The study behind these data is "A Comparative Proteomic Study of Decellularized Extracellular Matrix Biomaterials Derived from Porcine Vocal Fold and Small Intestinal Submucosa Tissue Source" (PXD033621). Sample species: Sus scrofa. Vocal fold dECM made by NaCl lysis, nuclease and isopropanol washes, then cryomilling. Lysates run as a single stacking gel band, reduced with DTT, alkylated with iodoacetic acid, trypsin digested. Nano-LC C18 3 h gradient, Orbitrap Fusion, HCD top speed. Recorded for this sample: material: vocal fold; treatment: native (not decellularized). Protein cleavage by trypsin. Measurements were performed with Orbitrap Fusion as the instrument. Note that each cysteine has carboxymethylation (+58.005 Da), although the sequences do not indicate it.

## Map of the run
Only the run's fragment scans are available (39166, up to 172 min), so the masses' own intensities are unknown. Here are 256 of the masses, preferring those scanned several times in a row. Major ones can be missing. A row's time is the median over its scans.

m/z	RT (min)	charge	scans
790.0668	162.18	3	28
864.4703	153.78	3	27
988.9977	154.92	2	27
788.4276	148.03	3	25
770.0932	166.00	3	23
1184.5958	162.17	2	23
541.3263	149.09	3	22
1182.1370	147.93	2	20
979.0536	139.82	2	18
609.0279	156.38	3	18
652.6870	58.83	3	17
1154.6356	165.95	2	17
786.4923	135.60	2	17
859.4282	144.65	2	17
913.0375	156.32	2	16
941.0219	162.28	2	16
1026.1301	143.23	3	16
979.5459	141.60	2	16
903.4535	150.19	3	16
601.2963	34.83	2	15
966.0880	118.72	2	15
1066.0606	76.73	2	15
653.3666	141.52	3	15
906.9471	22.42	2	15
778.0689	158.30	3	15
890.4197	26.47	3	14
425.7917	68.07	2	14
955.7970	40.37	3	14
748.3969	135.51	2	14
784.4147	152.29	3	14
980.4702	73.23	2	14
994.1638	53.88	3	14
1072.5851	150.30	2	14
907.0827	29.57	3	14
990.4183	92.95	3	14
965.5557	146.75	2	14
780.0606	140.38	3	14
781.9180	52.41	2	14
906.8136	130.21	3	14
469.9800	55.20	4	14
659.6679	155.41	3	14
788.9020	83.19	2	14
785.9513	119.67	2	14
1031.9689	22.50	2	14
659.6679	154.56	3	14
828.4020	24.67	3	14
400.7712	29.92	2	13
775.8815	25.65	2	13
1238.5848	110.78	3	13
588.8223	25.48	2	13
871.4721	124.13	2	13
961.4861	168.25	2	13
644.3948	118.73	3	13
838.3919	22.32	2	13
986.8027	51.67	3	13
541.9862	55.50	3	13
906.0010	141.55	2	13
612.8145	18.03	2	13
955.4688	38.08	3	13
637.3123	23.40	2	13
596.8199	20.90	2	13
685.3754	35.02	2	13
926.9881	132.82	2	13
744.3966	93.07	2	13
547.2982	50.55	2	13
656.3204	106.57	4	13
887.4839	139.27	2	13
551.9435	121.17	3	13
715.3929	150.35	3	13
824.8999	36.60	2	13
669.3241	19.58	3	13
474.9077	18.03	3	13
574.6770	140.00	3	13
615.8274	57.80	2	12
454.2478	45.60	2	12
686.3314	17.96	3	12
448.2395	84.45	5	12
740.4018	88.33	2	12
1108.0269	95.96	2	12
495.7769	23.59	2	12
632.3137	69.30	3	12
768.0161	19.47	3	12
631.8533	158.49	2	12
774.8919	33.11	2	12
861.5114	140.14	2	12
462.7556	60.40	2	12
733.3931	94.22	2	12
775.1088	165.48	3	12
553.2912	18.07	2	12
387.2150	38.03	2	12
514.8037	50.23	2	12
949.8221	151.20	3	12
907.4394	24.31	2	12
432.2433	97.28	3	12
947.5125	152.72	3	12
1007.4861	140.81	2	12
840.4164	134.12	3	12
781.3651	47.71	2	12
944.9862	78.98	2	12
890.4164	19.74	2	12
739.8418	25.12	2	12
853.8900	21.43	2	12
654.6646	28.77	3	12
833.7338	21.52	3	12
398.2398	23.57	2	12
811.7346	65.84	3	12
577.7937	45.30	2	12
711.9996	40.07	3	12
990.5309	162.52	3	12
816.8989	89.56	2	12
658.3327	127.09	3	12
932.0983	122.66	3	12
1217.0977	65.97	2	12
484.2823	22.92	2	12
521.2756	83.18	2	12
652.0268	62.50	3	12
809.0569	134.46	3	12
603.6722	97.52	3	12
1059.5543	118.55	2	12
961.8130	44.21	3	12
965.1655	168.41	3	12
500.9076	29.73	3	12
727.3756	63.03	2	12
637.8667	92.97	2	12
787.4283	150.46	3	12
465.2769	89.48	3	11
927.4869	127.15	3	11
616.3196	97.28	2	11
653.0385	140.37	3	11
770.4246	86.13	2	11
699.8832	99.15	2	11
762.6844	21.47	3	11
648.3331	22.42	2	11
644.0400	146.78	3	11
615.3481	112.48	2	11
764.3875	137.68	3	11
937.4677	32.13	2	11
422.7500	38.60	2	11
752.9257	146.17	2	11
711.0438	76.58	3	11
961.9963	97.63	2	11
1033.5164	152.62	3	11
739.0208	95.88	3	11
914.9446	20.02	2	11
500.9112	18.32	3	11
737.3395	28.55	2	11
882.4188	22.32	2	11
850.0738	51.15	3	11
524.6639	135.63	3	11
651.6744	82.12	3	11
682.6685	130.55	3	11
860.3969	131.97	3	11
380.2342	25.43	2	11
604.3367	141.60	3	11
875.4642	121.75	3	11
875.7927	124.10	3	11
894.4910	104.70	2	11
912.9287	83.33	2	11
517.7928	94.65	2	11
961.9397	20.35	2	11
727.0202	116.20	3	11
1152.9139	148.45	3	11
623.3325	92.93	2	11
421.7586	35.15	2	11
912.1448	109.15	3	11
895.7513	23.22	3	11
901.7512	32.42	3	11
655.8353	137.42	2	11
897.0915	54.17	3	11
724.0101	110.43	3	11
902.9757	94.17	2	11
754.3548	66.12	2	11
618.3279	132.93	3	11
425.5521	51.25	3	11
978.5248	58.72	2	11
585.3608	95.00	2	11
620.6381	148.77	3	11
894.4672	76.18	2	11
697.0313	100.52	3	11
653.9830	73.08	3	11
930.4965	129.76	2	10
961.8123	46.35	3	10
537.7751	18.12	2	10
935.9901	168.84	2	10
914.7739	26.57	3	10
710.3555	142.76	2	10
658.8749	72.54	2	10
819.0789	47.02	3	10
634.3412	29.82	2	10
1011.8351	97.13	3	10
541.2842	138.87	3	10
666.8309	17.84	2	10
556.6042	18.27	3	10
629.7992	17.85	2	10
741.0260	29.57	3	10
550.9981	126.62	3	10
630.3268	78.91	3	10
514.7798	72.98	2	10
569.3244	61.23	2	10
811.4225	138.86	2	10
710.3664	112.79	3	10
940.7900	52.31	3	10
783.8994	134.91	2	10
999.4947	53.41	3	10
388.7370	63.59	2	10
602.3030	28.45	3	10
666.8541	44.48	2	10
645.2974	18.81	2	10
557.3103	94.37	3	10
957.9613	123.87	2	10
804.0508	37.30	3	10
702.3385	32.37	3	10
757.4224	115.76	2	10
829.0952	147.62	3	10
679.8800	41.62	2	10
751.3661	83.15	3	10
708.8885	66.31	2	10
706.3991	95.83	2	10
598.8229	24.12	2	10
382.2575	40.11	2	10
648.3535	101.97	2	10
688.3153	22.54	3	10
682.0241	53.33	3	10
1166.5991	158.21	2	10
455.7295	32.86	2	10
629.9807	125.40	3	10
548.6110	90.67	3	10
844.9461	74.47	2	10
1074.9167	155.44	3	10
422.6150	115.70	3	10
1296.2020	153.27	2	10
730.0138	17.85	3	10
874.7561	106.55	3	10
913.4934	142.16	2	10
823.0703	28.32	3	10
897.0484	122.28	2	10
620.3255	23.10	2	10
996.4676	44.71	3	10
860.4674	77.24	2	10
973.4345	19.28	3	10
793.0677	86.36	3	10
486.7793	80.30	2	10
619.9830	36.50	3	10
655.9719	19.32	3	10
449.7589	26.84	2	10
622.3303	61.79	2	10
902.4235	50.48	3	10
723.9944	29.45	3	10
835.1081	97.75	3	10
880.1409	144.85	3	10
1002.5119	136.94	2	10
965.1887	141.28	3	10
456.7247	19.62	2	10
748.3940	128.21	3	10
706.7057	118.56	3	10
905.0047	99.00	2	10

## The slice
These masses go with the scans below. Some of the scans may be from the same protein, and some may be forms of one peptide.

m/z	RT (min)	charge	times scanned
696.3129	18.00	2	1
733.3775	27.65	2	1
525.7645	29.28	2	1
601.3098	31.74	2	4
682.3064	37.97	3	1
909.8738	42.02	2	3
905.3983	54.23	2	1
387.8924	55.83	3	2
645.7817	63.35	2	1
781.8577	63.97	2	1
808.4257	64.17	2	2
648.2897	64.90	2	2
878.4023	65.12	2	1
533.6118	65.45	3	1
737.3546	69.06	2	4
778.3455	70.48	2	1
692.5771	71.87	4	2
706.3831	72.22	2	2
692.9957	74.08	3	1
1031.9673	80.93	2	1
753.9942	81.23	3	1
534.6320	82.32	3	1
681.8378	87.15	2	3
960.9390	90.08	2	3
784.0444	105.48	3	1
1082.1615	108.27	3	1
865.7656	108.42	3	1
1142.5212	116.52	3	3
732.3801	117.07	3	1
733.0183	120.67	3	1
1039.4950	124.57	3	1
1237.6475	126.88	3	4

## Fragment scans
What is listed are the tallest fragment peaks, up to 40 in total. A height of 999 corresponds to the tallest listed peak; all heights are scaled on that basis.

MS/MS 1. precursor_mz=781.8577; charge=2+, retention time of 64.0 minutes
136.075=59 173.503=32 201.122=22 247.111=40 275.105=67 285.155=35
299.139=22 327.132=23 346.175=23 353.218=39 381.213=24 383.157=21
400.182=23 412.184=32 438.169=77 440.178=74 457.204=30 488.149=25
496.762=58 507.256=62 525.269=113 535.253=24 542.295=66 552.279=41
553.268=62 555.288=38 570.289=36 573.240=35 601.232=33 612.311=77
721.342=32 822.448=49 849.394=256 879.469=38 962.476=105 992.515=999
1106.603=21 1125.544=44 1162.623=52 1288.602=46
Putative IDs: {"LCYYIGATDDAATK": "90%"}
Source protein: Mesencephalic astrocyte derived neurotrophic factor (MANF, A0A8D1BEY5)
Peak assignments: y7 (721.342); y9 (849.394); y10 (962.476); y11 (1125.544); y12 (1288.602); b2 (275.105); b3 (438.169); b4 (601.232); a2 (247.111); a4 (573.240); int. CYY (488.149); immonium Y (136.075)

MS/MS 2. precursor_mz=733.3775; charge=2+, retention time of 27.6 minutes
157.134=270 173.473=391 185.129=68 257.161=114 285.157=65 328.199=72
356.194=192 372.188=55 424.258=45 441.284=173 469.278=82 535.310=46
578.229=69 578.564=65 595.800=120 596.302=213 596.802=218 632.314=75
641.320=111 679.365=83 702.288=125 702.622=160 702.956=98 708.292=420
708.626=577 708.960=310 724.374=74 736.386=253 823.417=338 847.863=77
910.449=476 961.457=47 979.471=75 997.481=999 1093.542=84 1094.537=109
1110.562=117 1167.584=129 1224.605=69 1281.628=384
Putative IDs: {"AIGGGLSSSGGSSSTIK": "99%"}
Source protein: Keratin, type II cytoskeletal 5 (A0A480ZZ07) (or a close relative)
Peak assignments: y5 (535.310); y7 (679.365); y8 (736.386); y9 (823.417); y10 (910.449); y11 (997.481); y12 (1110.562); y13 (1167.584); y14 (1224.605); y15 (1281.628); y15^2 (641.320); b2 (185.129); b5 (356.194); b6 (469.278); y11-H2O (979.471); y12-NH3 (1093.542); y15-H2O^2 (632.314); a2 (157.134); a5 (328.199); a6 (441.284); p-H2O^2 (724.374); int. IGGG (285.157); y12-NH3 13C (1094.537)

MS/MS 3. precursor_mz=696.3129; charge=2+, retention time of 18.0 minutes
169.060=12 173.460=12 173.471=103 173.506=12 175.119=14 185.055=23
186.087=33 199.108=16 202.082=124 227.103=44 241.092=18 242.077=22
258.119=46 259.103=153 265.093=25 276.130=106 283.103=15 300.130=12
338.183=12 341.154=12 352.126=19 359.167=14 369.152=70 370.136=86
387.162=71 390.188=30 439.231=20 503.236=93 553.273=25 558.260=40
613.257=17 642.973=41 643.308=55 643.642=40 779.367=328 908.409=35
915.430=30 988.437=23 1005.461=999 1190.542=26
Putative IDs: {"SNGQPEPENTYR": "99%"}
Source protein: a variant or close relative of IgG heavy chain (IGHG, L8B0U3)
Peak assignments: y1 (175.119); y2 (338.183); y3 (439.231); y4 (553.273); y6 (779.367); y6^2 (390.188); y7 (908.409); y8 (1005.461); y8^2 (503.236); y10 (1190.542); b2 (202.082); b3 (259.103); b4 (387.162); b6 (613.257); y8-NH3 (988.437); y9-H2O^2 (558.260); b2-NH3 (185.055); b3-H2O (241.092); b3-NH3 (242.077); b4-H2O (369.152); b4-NH3 (370.136); a4 (359.167); int. GQ (186.087); int. PE-CO (199.108); int. PE (227.103); int. NGQ (300.130)

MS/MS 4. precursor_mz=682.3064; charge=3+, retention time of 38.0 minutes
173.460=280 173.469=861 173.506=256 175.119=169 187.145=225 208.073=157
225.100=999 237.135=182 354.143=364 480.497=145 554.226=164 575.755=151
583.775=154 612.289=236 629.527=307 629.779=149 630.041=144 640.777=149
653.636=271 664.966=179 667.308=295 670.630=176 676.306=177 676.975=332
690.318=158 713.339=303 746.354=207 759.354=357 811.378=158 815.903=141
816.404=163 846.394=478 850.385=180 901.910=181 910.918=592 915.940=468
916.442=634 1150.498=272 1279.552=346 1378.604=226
Putative IDs: {"SHEAEIVEGENHTYCIR": "99%"}
Source protein: Filamin-A isoform 2 (A0A286ZNR2)
Peak assignments: y1 (175.119); y4 (612.289); y5 (713.339); y6 (850.385); y9 (1150.498); y9^2 (575.755); y10 (1279.552); y11 (1378.604); y12^2 (746.354); y14^2 (846.394); y15^2 (910.918); b2 (225.100); b3 (354.143); b5 (554.226); b6 (667.308); y15-H2O^2 (901.910); p-H2O^3 (676.306)

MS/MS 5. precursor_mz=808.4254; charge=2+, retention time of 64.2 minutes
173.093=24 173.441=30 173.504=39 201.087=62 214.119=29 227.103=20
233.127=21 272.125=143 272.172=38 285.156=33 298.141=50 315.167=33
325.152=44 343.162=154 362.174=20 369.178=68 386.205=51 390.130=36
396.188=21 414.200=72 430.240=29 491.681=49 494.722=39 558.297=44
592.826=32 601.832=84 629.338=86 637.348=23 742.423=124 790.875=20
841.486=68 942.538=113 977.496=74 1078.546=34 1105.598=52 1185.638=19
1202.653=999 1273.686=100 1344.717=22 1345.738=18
Putative IDs: {"AEAAAPYTVLAQSAPR": "99%"}
Source protein: Latent-transforming growth factor beta-binding protein 4 (A0A480KBI3)
Peak assignments: y2 (272.172); y4 (430.240); y5 (558.297); y6 (629.338); y7 (742.423); y8 (841.486); y9 (942.538); y10 (1105.598); y11 (1202.653); y11^2 (601.832); y12 (1273.686); y12^2 (637.348); y13 (1344.717); b2 (201.087); b3 (272.125); b4 (343.162); b5 (414.200); y11-NH3 (1185.638); y11-H2O^2 (592.826); b4-H2O (325.152); b5-H2O (396.188); a2 (173.093); a4 (315.167); a5 (386.205); int. AAA (214.119); int. PYT (362.174)

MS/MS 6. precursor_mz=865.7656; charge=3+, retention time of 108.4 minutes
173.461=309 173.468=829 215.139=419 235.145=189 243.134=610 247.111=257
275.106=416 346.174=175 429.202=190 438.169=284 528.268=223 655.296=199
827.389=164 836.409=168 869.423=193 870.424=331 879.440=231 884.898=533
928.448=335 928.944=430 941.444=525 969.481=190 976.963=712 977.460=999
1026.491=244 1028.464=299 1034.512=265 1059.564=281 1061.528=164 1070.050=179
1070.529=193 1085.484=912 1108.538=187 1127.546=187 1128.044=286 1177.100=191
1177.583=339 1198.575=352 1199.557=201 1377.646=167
Putative IDs: {"LEVDAIVNAANSSLLGGGGVDGCIHR": "90%"}
Source protein: O-acetyl-ADP-ribose deacetylase MACROD1 (A0A480L5M1)
Peak assignments: y7^2 (429.202); y10 (1028.464); y11 (1085.484); y12 (1198.575); y19^2 (928.448); y21^2 (1034.512); y22^2 (1070.050); y23^2 (1127.546); y24^2 (1177.100); b2 (243.134); b5 (528.268); y17-NH3^2 (827.389); y22-NH3^2 (1061.528); a2 (215.139); y19^2 13C (928.944); y23^2 13C (1128.044)

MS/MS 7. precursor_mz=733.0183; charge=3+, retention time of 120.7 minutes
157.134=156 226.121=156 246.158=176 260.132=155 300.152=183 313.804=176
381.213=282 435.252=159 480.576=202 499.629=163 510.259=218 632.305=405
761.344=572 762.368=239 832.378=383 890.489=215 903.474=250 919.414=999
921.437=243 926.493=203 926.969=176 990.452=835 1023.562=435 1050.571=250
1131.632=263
Putative IDs: {"EAVVEFFNSALASAEEEQAR": "90%"}
Source protein: Golgin subfamily A conserved domain-containing protein (A0A8D2A4B4)
Peak assignments: y2 (246.158); y5 (632.305); y6 (761.344); y7 (832.378); y8 (919.414); y9 (990.452); b3 (300.152); b4-H2O (381.213); b5-H2O (510.259)

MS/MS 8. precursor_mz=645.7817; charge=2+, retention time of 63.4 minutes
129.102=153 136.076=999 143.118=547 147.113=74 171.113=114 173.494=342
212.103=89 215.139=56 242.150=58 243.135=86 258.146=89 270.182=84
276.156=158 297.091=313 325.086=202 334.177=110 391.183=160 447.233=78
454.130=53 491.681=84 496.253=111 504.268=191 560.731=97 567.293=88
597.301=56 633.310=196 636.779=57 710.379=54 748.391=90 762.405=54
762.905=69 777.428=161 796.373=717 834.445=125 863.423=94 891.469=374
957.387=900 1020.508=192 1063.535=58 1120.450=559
Putative IDs: {"GLYCYELDEK": "99%"}
Source protein: Vitronectin (VTN, P48819)
Peak assignments: y1 (147.113); y2 (276.156); y3 (391.183); y4 (504.268); y5 (633.310); y6 (796.373); y7 (957.387); y8 (1120.450); y8^2 (560.731); b2 (171.113); b3 (334.177); y1-H2O (129.102); y2-H2O (258.146); a2 (143.118); p-H2O^2 (636.779); int. EL-CO (215.139); int. EL (243.135); int. YC-CO (297.091); int. YC (325.086); int. CYE (454.130); immonium Y (136.076)

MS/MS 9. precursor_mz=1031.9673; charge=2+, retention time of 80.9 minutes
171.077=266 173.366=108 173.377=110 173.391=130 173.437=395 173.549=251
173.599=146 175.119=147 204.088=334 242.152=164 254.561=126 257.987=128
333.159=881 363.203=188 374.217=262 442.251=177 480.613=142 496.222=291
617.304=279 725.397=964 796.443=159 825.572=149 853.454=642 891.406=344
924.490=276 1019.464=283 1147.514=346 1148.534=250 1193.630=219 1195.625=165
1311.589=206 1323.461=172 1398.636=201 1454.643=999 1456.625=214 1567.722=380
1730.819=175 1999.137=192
Putative IDs: {"NAFYIGSYQQCINEAQR": "99%"}
Source protein: Coatomer subunit epsilon (A0A8D1ND74)
Peak assignments: y1 (175.119); y3 (374.217); y5 (617.304); y7 (891.406); y8 (1019.464); y9 (1147.514); y12 (1454.643); y13 (1567.722); b3 (333.159); b4 (496.222)

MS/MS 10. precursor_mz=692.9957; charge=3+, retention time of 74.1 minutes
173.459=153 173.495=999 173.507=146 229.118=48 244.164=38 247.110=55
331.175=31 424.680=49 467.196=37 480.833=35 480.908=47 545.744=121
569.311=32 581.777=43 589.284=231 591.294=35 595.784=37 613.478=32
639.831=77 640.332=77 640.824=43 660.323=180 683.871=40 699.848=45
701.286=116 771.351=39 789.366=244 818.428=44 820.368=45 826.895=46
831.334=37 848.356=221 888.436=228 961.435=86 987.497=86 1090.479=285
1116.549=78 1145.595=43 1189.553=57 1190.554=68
Putative IDs: {"REGDDQFLEVVEAPEDTK": "90%"}
Source protein: Alpha-1-B glycoprotein (A0A8D1N9D4)
Peak assignments: y5 (589.284); y6 (660.323); y7 (789.366); y8 (888.436); y9 (987.497); y10 (1116.549); b6 (701.286); b7 (848.356); b7^2 (424.680); b8 (961.435); b9 (1090.479); b9^2 (545.744); b10 (1189.553); y7-H2O (771.351); b7-NH3 (831.334); int. EV (229.118); b10 13C (1190.554)

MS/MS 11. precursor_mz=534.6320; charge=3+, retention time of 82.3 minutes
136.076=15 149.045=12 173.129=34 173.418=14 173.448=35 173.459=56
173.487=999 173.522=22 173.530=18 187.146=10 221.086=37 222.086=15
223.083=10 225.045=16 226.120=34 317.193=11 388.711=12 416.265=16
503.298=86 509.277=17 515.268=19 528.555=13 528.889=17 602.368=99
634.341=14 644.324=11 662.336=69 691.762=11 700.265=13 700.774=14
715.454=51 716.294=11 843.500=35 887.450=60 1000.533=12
Putative IDs: {"HTLYFPQIVSVAAR": "99%"}
Source protein: Isochorismatase domain containing 2 (ISOC2, A0A5G2QW66)
Peak assignments: y3 (317.193); y4 (416.265); y5 (503.298); y6 (602.368); y7 (715.454); b4 (515.268); b5 (662.336); b7 (887.450); b8 (1000.533); b5-H2O (644.324); a5 (634.341); immonium Y (136.076)

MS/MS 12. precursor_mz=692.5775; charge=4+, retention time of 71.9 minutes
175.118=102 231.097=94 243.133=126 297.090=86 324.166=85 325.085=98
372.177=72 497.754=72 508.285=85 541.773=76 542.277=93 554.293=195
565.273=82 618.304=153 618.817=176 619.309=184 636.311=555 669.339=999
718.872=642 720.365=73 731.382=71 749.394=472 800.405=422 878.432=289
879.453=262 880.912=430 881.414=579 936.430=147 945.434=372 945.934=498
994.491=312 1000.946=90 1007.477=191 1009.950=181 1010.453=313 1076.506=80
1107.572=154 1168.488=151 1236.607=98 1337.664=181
Putative IDs: {"VHSPSGALEECYVTEIDQDKYAVR": "98%"}
Source protein: Filamin-A isoform 2 (A0A286ZNR2)
Peak assignments: y1 (175.118); y4 (508.285); y8 (994.491); y8^2 (497.754); y9 (1107.572); y9^2 (554.293); y10 (1236.607); y10^2 (618.817); y11 (1337.664); y11^2 (669.339); y12^2 (718.872); y13^2 (800.405); y14^2 (880.912); y15^2 (945.434); y16^2 (1009.950); b3 (324.166); b6 (565.273); b7 (636.311); b8 (749.394); b9 (878.432); b10 (1007.477); b11 (1168.488); y15-H2O^2 (936.430); y16-H2O^2 (1000.946); b7-H2O (618.304); b8-H2O (731.382); int. TE (231.097); int. LE (243.133); int. CY-CO (297.090); int. CY (325.085); int. LEE (372.177); y14^2 13C (881.414); y15^2 13C (945.934); y16^2 13C (1010.453)

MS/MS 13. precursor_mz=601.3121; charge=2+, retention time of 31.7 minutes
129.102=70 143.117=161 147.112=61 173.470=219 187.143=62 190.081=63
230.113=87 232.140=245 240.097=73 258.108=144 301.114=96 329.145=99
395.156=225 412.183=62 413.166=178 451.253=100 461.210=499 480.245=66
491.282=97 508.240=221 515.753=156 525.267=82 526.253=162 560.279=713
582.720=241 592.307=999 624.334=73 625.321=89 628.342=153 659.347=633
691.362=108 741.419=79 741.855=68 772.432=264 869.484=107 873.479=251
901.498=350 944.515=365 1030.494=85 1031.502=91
Putative IDs: {"QEATLVVGGDGR": "99%"}
Source protein: Phosphoglucomutase-1 (A0A480K2R3)
Peak assignments: y2 (232.140); y5 (461.210); y6 (560.279); y7 (659.347); y8 (772.432); y9 (873.479); y10 (944.515); b2 (258.108); b3 (329.145); b7 (741.419); b2-H2O (240.097); b4-H2O (412.183); b4-NH3 (413.166); b5-H2O (525.267); b5-NH3 (526.253); b6-H2O (624.334); b6-NH3 (625.321); a2 (230.113); p-H2O^2 (592.307)

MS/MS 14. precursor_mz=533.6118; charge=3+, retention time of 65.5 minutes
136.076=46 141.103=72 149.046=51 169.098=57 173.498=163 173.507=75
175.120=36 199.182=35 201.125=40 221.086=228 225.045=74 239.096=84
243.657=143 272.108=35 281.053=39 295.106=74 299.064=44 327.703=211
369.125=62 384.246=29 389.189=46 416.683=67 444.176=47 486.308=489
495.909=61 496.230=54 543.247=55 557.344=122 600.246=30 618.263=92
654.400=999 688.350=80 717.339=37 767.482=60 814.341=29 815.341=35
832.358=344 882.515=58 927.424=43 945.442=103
Putative IDs: {"CKVNN(+0.98)VDLPAPITR": "55%", "CKVN(+0.98)NVDLPAPITR": "45%"}
The fragments leave the site open.
Source protein: IgG heavy chain (IGHG, L8B0U3)
Peak assignments for the first candidate: y1 (175.120); y4 (486.308); y4^2 (243.657); y5 (557.344); y6 (654.400); y6^2 (327.703); y7 (767.482); y7^2 (384.246); y8 (882.515); b3 (389.189); b5 (618.263); b7 (832.358); b7^2 (416.683); b8 (945.442); b2-H2O (272.108); b5-H2O (600.246); b7-H2O (814.341); b8-H2O (927.424); int. PA-CO (141.103); int. PA (169.098); int. NN(+0.98)VD (444.176)

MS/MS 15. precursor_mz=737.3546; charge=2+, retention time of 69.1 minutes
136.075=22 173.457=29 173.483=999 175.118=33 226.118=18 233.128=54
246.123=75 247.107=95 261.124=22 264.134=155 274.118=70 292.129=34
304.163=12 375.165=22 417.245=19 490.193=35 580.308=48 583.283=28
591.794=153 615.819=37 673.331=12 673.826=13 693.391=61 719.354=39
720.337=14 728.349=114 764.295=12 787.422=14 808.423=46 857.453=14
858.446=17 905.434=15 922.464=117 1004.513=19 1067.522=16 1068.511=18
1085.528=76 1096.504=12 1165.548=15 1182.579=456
Putative IDs: {"QYPYNDLYLER": "99%"}
Source protein: NADH dehydrogenase [ubiquinone] 1 beta subcomplex subunit 8, mitochondrial (NDUFB8, F1RWL7)
Peak assignments: y1 (175.118); y2 (304.163); y3 (417.245); y4 (580.308); y5 (693.391); y6 (808.423); y7 (922.464); y8 (1085.528); y9 (1182.579); y9^2 (591.794); y10^2 (673.331); b2 (292.129); y7-NH3 (905.434); y8-H2O (1067.522); y8-NH3 (1068.511); y9-NH3 (1165.548); y9-NH3^2 (583.283); b2-H2O (274.118); b6-NH3 (764.295); a2 (264.134); p-H2O^2 (728.349); int. YP-CO (233.128); int. YP (261.124); int. PYN (375.165); int. PYND (490.193); immonium Y (136.075)

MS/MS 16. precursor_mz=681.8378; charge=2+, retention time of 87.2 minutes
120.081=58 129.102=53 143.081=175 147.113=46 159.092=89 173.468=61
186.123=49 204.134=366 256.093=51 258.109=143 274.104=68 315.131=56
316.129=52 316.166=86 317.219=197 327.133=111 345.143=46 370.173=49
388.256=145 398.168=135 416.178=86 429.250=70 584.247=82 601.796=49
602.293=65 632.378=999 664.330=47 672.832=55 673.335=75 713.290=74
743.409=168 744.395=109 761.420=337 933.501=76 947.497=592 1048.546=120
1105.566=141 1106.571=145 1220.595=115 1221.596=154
Putative IDs: {"AADGTWEPFALGK": "99%"}
Source protein: Transthyretin (TTR, P50390)
Peak assignments: y1 (147.113); y2 (204.134); y3 (317.219); y4 (388.256); y6 (632.378); y7 (761.420); y8 (947.497); y9 (1048.546); y10 (1105.566); y11 (1220.595); b2 (143.081); b3 (258.109); b4 (315.131); b5 (416.178); y1-H2O (129.102); y2-H2O (186.123); y7-H2O (743.409); y7-NH3 (744.395); y11-H2O^2 (601.796); y11-NH3^2 (602.293); b5-H2O (398.168); b6-H2O (584.247); b7-H2O (713.290); p-H2O^2 (672.832); int. DGT-H2O (256.093); int. DGT (274.104); int. WE (316.129); int. PFA (316.166); int. ADGT (345.143); int. PFAL (429.250); immonium F (120.081); immonium W (159.092); p-H2O^2 13C (673.335); y10 13C (1106.571); y11 13C (1221.596)

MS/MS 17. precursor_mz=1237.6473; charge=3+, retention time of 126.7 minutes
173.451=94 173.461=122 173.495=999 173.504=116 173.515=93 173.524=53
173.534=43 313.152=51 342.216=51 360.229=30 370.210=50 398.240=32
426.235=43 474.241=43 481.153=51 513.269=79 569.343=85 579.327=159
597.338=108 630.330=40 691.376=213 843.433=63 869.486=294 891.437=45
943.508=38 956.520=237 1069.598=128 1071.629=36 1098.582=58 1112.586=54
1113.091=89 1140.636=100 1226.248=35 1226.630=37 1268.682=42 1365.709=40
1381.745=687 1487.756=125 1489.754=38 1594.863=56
Putative IDs: no peptide assigned

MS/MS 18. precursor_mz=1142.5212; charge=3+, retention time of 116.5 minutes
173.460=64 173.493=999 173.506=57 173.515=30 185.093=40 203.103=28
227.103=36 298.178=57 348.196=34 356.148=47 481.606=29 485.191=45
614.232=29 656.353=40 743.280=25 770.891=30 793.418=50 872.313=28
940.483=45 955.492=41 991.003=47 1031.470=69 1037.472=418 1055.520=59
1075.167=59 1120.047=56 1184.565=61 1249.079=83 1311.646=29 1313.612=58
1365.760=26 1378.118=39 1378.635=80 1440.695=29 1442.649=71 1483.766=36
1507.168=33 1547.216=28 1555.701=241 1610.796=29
Putative IDs: {"TTIPEEEEEEEEAAEVAVEEELFHQQGAPR": "99%"}
Source protein: Lamin-B1 (LMNB1, A0A4X1UHX7)
Peak assignments: y6 (656.353); y7 (793.418); y8 (940.483); y11 (1311.646); y12 (1440.695); y14 (1610.796); y17^2 (955.492); y18^2 (991.003); y19^2 (1055.520); y20^2 (1120.047); y21^2 (1184.565); y22^2 (1249.079); y23^2 (1313.612); y24^2 (1378.118); y25^2 (1442.649); y26^2 (1507.168); y27^2 (1555.701); y27^3 (1037.472); y28^3 (1075.167); b2 (203.103); y27-NH3^2 (1547.216); b2-H2O (185.093); b3-H2O (298.178); int. PEE (356.148); int. PEEE (485.191); int. PEEEE (614.232); int. PEEEEE (743.280)

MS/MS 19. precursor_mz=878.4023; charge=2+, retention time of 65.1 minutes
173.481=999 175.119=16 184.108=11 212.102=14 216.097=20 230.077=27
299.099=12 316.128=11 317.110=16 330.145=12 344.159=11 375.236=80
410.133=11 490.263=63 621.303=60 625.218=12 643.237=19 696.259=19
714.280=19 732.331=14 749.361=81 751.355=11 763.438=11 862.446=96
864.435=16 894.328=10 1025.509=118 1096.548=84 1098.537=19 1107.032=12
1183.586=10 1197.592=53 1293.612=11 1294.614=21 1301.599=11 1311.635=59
Putative IDs: {"DNSQNTAYLQMN(+0.98)SLR": "99%"}
Source protein: IgG heavy chain (IGHG, L8B0U3)
Peak assignments: y1 (175.119); y3 (375.236); y4 (490.263); y5 (621.303); y6 (749.361); y7 (862.446); y8 (1025.509); y9 (1096.548); y10 (1197.592); y11 (1311.635); b2 (230.077); b3 (317.110); y6-NH3 (732.331); y11-NH3 (1294.614); b3-H2O (299.099); b6-NH3 (643.237); int. SQ (216.097); int. QNT (344.159)

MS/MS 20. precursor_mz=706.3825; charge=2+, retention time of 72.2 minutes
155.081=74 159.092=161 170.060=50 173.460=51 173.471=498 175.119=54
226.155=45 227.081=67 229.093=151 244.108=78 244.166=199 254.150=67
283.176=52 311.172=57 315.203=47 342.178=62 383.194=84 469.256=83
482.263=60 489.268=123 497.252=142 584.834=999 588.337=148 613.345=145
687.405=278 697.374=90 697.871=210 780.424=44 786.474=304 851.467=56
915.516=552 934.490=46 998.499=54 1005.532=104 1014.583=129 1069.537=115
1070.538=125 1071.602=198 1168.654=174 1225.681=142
Putative IDs: {"WGPGVEVVVSSAPK": "99%"}
Source protein: IgG heavy chain (IGHG, L8B0U3)
Peak assignments: y2 (244.166); y3 (315.203); y5 (489.268); y6 (588.337); y7 (687.405); y8 (786.474); y9 (915.516); y10 (1014.583); y11 (1071.602); y12 (1168.654); y12^2 (584.834); y13 (1225.681); y13^2 (613.345); b2 (244.108); b5 (497.252); y2-H2O (226.155); a5 (469.256); p-H2O^2 (697.374); p-NH3^2 (697.871); int. GP (155.081); int. PGV (254.150); int. GPGV (311.172); int. PGVE (383.194); int. PGVEV (482.263); immonium W (159.092)

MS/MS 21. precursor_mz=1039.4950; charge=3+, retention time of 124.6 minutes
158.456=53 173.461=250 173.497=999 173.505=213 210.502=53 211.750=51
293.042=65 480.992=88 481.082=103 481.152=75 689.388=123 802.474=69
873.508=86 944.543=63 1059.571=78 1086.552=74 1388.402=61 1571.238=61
Putative IDs: {"LSQSGEVDEPASTDQGLDDLDAALSNLEVK": "60%", "other": "40%"}
Source protein: PH domain-containing protein (A0A8D1EYF9), if the peptide is right
Peak assignments: y6 (689.388); y7 (802.474); y8 (873.508); y9 (944.543); y10 (1059.571); y21^2 (1086.552)

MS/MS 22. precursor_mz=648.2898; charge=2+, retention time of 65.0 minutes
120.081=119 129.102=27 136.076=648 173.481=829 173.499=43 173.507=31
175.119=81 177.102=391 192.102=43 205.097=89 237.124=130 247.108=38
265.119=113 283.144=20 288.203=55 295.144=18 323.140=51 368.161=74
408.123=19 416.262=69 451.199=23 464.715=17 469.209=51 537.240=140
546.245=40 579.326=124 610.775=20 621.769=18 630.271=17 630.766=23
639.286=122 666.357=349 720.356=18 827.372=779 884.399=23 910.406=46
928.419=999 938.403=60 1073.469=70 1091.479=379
Putative IDs: {"GFYTCSYQLR": "99%"}
Source protein: Alpha-1-B glycoprotein (A0A8D1N9D4)
Peak assignments: y1 (175.119); y2 (288.203); y3 (416.262); y4 (579.326); y5 (666.357); y6 (827.372); y7 (928.419); y7^2 (464.715); y8 (1091.479); y8^2 (546.245); b2 (205.097); b3 (368.161); b4 (469.209); y7-H2O (910.406); y8-H2O (1073.469); y8-H2O^2 (537.240); y9-H2O^2 (610.775); b4-H2O (451.199); a2 (177.102); p-H2O^2 (639.286); int. YT-CO (237.124); int. YT-H2O (247.108); int. YT (265.119); immonium F (120.081); immonium Y (136.076)

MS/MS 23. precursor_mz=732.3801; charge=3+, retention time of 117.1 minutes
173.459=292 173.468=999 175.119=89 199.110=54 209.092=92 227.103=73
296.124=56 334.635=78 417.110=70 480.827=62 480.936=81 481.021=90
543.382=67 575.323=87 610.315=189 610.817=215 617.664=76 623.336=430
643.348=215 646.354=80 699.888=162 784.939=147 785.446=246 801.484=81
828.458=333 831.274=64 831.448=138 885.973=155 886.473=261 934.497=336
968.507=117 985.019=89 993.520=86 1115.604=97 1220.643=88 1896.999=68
Putative IDs: {"EPTPDSGLLGLFHGQNPLFR": "99%"}
Source protein: Isochorismatase domain containing 2 (ISOC2, A0A5G2QW66)
Peak assignments: y1 (175.119); y7 (831.448); y8 (968.507); y11^2 (643.348); y12^2 (699.888); y14^2 (784.939); y15^2 (828.458); y16^2 (885.973); y17^2 (934.497); y17^3 (623.336); y18^2 (985.019); b2 (227.103); b2-H2O (209.092); a2 (199.110); y14^2 13C (785.446); y16^2 13C (886.473)

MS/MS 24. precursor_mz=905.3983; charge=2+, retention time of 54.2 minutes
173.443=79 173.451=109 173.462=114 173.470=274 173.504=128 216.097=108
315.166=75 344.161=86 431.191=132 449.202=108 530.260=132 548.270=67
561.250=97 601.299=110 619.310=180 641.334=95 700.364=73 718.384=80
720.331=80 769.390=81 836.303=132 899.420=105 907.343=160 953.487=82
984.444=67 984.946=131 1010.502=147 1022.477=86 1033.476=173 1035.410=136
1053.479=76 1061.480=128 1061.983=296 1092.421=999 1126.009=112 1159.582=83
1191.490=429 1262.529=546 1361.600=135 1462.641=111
Putative IDs: {"SPYTVAVGQACNPGACR": "99%"}
Source protein: Filamin-A isoform 2 (A0A286ZNR2)
Peak assignments: y5 (561.250); y7 (836.303); y8 (907.343); y9 (1035.410); y10 (1092.421); y11 (1191.490); y12 (1262.529); y13 (1361.600); y14 (1462.641); b4 (449.202); b5 (548.270); b6 (619.310); b7 (718.384); b4-H2O (431.191); b5-H2O (530.260); b6-H2O (601.299); b7-H2O (700.364)

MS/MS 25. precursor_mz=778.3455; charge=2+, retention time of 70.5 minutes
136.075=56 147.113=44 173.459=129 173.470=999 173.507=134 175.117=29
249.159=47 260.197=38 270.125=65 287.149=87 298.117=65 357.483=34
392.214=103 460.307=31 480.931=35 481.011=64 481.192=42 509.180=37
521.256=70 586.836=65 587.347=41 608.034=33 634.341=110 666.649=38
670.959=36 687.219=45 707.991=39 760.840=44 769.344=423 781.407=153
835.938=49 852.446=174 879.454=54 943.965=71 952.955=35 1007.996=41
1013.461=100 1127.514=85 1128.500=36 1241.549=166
Putative IDs: {"QWNNCAFLESSAK": "99%"}
Source protein: small monomeric GTPase (RAP1B, A0A4X1W3V4)
Peak assignments: y1 (147.113); y4 (392.214); y5 (521.256); y6 (634.341); y7 (781.407); y8 (852.446); y9 (1013.461); y10 (1127.514); y11 (1241.549); b2-NH3 (298.117); b5-NH3 (687.219); a2 (287.149); p-H2O^2 (769.344)

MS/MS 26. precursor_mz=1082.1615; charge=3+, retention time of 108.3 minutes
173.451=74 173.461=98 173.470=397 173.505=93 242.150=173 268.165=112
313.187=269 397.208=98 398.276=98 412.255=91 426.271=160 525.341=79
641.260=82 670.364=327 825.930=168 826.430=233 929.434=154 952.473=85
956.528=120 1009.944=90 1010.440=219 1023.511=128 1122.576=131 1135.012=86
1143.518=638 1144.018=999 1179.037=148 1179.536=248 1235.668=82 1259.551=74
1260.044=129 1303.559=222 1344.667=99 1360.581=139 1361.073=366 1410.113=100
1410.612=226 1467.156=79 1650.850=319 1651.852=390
Putative IDs: {"ALGALVDSCAPGLCPDWDSWDASKPVNNAR": "90%"}
Source protein: Filamin-A isoform 2 (A0A286ZNR2)
Peak assignments: y6 (670.364); y9 (956.528); y12 (1344.667); y16^2 (929.434); y17^2 (1009.944); y20^2 (1143.518); y21^2 (1179.037); y22^2 (1259.551); y24^2 (1360.581); y25^2 (1410.113); b3 (242.150); b4 (313.187); b5 (426.271); b6 (525.341); y20-NH3^2 (1135.012); a5 (398.276); int. PGL (268.165); int. SKPV (412.255); int. PGLCPD (641.260); y20^2 13C (1144.018); y21^2 13C (1179.536); y22^2 13C (1260.044); y24^2 13C (1361.073); y25^2 13C (1410.612)
Probable second peptide in the scan: VSVVEPGNFIVATSLYSPER [z=2] - y8 (952.473); y9 (1023.511); y10 (1122.576); y11 (1235.668); y15 (1650.850)

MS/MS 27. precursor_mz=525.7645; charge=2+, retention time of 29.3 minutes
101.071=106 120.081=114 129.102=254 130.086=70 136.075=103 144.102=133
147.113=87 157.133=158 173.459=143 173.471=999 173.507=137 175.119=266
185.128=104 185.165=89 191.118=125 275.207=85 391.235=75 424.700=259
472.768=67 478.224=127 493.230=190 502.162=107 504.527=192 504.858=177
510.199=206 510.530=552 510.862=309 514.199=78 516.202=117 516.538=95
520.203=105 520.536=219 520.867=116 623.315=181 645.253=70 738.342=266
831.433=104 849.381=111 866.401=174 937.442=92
Putative IDs: {"LAQDGDLYR": "99%"}
Source protein: non-specific serine/threonine protein kinase (OBSCN, A0A5G2QZ79)
Peak assignments: y1 (175.119); y5 (623.315); y6 (738.342); y7 (866.401); y8 (937.442); b2 (185.128); y7-NH3 (849.381); y7-H2O^2 (424.700); a2 (157.133); immonium Q (101.071); immonium Y (136.075)

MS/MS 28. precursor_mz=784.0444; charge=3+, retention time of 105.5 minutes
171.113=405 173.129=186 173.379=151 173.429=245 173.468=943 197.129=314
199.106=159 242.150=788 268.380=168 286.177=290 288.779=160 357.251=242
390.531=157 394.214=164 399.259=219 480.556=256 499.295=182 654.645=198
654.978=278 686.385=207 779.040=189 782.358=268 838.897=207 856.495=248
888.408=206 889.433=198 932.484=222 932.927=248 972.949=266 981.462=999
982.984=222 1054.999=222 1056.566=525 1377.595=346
Putative IDs: {"GIAFPTSISVNNCVCHFSPLK": "90%"}
Source protein: Proliferation-associated protein 2G4 (PA2G4, A0A8D0PKU8)
Peak assignments: y3 (357.251); y7 (889.433); y11 (1377.595); y13^2 (782.358); y14^2 (838.897); y16^2 (932.927); y17^2 (981.462); y18^2 (1054.999); b2 (171.113); b3 (242.150); y17-NH3^2 (972.949)

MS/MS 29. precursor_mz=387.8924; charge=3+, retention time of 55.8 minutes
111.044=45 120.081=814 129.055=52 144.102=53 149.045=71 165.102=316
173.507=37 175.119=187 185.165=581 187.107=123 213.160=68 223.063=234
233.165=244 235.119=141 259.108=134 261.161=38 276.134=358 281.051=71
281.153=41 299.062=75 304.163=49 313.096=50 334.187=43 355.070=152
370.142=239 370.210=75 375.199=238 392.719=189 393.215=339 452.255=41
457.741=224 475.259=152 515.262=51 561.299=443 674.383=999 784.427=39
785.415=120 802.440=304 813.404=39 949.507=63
Putative IDs: {"FIQVLKEER": "75%", "other": "25%"}
Source protein: 2-hydroxyacyl-CoA lyase 1 (A0A8D1NNI5), if the peptide is right
Peak assignments: y1 (175.119); y2 (304.163); y4 (561.299); y4^2 (281.153); y5 (674.383); b2 (261.161); a2 (233.165); immonium F (120.081)

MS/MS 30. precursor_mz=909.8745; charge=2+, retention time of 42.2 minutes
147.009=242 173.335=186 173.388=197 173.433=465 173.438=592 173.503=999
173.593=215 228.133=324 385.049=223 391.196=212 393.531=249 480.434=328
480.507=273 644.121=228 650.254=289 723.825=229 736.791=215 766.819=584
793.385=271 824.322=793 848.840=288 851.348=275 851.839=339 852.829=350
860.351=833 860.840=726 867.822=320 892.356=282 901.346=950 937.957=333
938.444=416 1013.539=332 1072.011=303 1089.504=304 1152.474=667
Putative IDs: {"VQYEM(+15.99)PLCDDESTSK": "90%"}
Source protein: Synaptophysin like 2 (SYPL2, A0A4X1TF57)
Peak assignments: y10 (1152.474); y11^2 (650.254); b2 (228.133); b3 (391.196)

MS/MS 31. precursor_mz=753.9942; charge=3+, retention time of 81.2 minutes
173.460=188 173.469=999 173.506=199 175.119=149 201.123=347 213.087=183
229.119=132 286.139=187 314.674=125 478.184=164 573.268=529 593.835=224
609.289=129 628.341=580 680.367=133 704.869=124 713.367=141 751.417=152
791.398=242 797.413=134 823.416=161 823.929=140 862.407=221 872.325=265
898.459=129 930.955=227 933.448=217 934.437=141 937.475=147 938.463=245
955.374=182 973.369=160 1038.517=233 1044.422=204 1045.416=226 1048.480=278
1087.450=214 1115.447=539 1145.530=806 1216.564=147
Putative IDs: {"RECYFDTAAPDACDNILAR": "90%"}
Source protein: Latent-transforming growth factor beta-binding protein 4 (A0A480KBI3)
Peak assignments: y1 (175.119); y7 (862.407); y8 (933.448); y9 (1048.480); y10 (1145.530); y10^2 (573.268); y11 (1216.564); b6 (872.325); b7 (973.369); b8 (1044.422); b9 (1115.447); b7-H2O (955.374); b7-H2O^2 (478.184); a9 (1087.450)

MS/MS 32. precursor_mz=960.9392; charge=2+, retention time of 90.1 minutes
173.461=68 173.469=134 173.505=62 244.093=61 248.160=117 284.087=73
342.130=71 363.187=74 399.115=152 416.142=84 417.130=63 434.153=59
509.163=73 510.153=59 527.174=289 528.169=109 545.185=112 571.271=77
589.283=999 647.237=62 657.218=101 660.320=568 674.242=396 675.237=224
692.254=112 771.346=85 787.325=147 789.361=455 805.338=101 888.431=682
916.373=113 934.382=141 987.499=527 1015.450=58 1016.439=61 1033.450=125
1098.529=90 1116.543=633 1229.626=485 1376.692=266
Relative to scan 10, the neutral mass is about 156.10 Da lighter. Shared peaks include scan 10's y5, y6, y7, y8, y9 and y10. Moved by the same mass: that scan's b6 to 545.185 (b5 here), b7 to 692.254 (b6 here), b8 to 805.338 (b7 here), b9 to 934.382 (b8 here), b10 to 1033.450 (b9 here).
Putative IDs: {"EGDDQFLEVVEAPEDTK": "99%"}
Source protein: Alpha-1-B glycoprotein (A0A8D1N9D4)
Peak assignments: y2 (248.160); y3 (363.187); y5 (589.283); y6 (660.320); y7 (789.361); y8 (888.431); y9 (987.499); y10 (1116.543); y11 (1229.626); y12 (1376.692); b4 (417.130); b5 (545.185); b6 (692.254); b7 (805.338); b8 (934.382); b9 (1033.450); y5-H2O (571.271); y7-H2O (771.346); y10-H2O (1098.529); b3-H2O (284.087); b4-H2O (399.115); b5-H2O (527.174); b6-H2O (674.242); b7-H2O (787.325); b8-H2O (916.373); int. DQ (244.093); int. PED (342.130); int. GDDQ (416.142)

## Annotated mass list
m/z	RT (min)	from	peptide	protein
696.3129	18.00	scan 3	SNGQPEPENTYR	a variant or close relative of IGHG
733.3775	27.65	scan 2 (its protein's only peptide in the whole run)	AIGGGLSSSGGSSSTIK	Keratin, type II cytoskeletal 5 (A0A480ZZ07) (or a close relative) (rests on one peptide)
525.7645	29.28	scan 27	LAQDGDLYR	OBSCN
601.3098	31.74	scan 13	QEATLVVGGDGR	Phosphoglucomutase-1 (A0A480K2R3)
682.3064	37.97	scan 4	SHEAEIVEGENHTYCIR	Filamin-A isoform 2 (A0A286ZNR2)
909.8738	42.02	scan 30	VQYEM(+15.99)PLCDDESTSK	SYPL2
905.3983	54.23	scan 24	SPYTVAVGQACNPGACR	Filamin-A isoform 2 (A0A286ZNR2)
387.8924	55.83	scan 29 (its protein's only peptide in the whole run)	FIQVLKEER (uncertain)	2-hydroxyacyl-CoA lyase 1 (A0A8D1NNI5), if the peptide is right (rests on one peptide)
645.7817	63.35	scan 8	GLYCYELDEK	VTN
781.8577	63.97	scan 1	LCYYIGATDDAATK	MANF
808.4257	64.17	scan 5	AEAAAPYTVLAQSAPR	Latent-transforming growth factor beta-binding protein 4 (A0A480KBI3)
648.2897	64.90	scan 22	GFYTCSYQLR	Alpha-1-B glycoprotein (A0A8D1N9D4)
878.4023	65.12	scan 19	DNSQNTAYLQMN(+0.98)SLR	IGHG
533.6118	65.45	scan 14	CKVNN(+0.98)VDLPAPITR (site uncertain)	IGHG
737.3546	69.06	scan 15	QYPYNDLYLER	NDUFB8
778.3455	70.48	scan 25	QWNNCAFLESSAK	RAP1B
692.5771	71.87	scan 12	VHSPSGALEECYVTEIDQDKYAVR	Filamin-A isoform 2 (A0A286ZNR2)
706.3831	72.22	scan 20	WGPGVEVVVSSAPK	IGHG
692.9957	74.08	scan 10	REGDDQFLEVVEAPEDTK	Alpha-1-B glycoprotein (A0A8D1N9D4)
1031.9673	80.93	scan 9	NAFYIGSYQQCINEAQR	Coatomer subunit epsilon (A0A8D1ND74)
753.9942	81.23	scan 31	RECYFDTAAPDACDNILAR	Latent-transforming growth factor beta-binding protein 4 (A0A480KBI3)
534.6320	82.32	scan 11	HTLYFPQIVSVAAR	ISOC2
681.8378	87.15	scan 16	AADGTWEPFALGK	TTR
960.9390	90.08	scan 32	EGDDQFLEVVEAPEDTK	Alpha-1-B glycoprotein (A0A8D1N9D4)
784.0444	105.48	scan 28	GIAFPTSISVNNCVCHFSPLK	PA2G4
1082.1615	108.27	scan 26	ALGALVDSCAPGLCPDWDSWDASKPVNNAR	Filamin-A isoform 2 (A0A286ZNR2)
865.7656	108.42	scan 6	LEVDAIVNAANSSLLGGGGVDGCIHR	O-acetyl-ADP-ribose deacetylase MACROD1 (A0A480L5M1)
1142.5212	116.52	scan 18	TTIPEEEEEEEEAAEVAVEEELFHQQGAPR	LMNB1
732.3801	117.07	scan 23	EPTPDSGLLGLFHGQNPLFR	ISOC2
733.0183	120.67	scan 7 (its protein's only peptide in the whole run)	EAVVEFFNSALASAEEEQAR	Golgin subfamily A conserved domain-containing protein (A0A8D2A4B4) (rests on one peptide)
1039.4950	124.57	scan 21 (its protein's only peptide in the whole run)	LSQSGEVDEPASTDQGLDDLDAALSNLEVK (uncertain)	PH domain-containing protein (A0A8D1EYF9), if the peptide is right (rests on one peptide)
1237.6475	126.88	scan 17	unlabelled	-

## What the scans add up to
- Scans 3, 14, 19 and 20: 4 peptides of IgG heavy chain (IGHG, L8B0U3) or of its close relatives.
- Scans 4, 12, 24 and 26: 4 peptides of Filamin-A isoform 2 (A0A286ZNR2). These scans cover residues 197-226, 468-484, 2185-2201 and 2368-2391 of its 2647 residues.
- Scans 5 and 31: 2 peptides of Latent-transforming growth factor beta-binding protein 4 (A0A480KBI3). These scans cover residues 182-197 and 1109-1127 of its 1574 residues.
- Scans 10, 22 and 32: 3 peptides of Alpha-1-B glycoprotein (A0A8D1N9D4). These scans cover residues 155-172 and 278-287 of its 500 residues.
- Scans 11 and 23: 2 peptides of Isochorismatase domain containing 2 (ISOC2, A0A5G2QW66). These scans cover residues 29-42 and 202-221 of its 221 residues.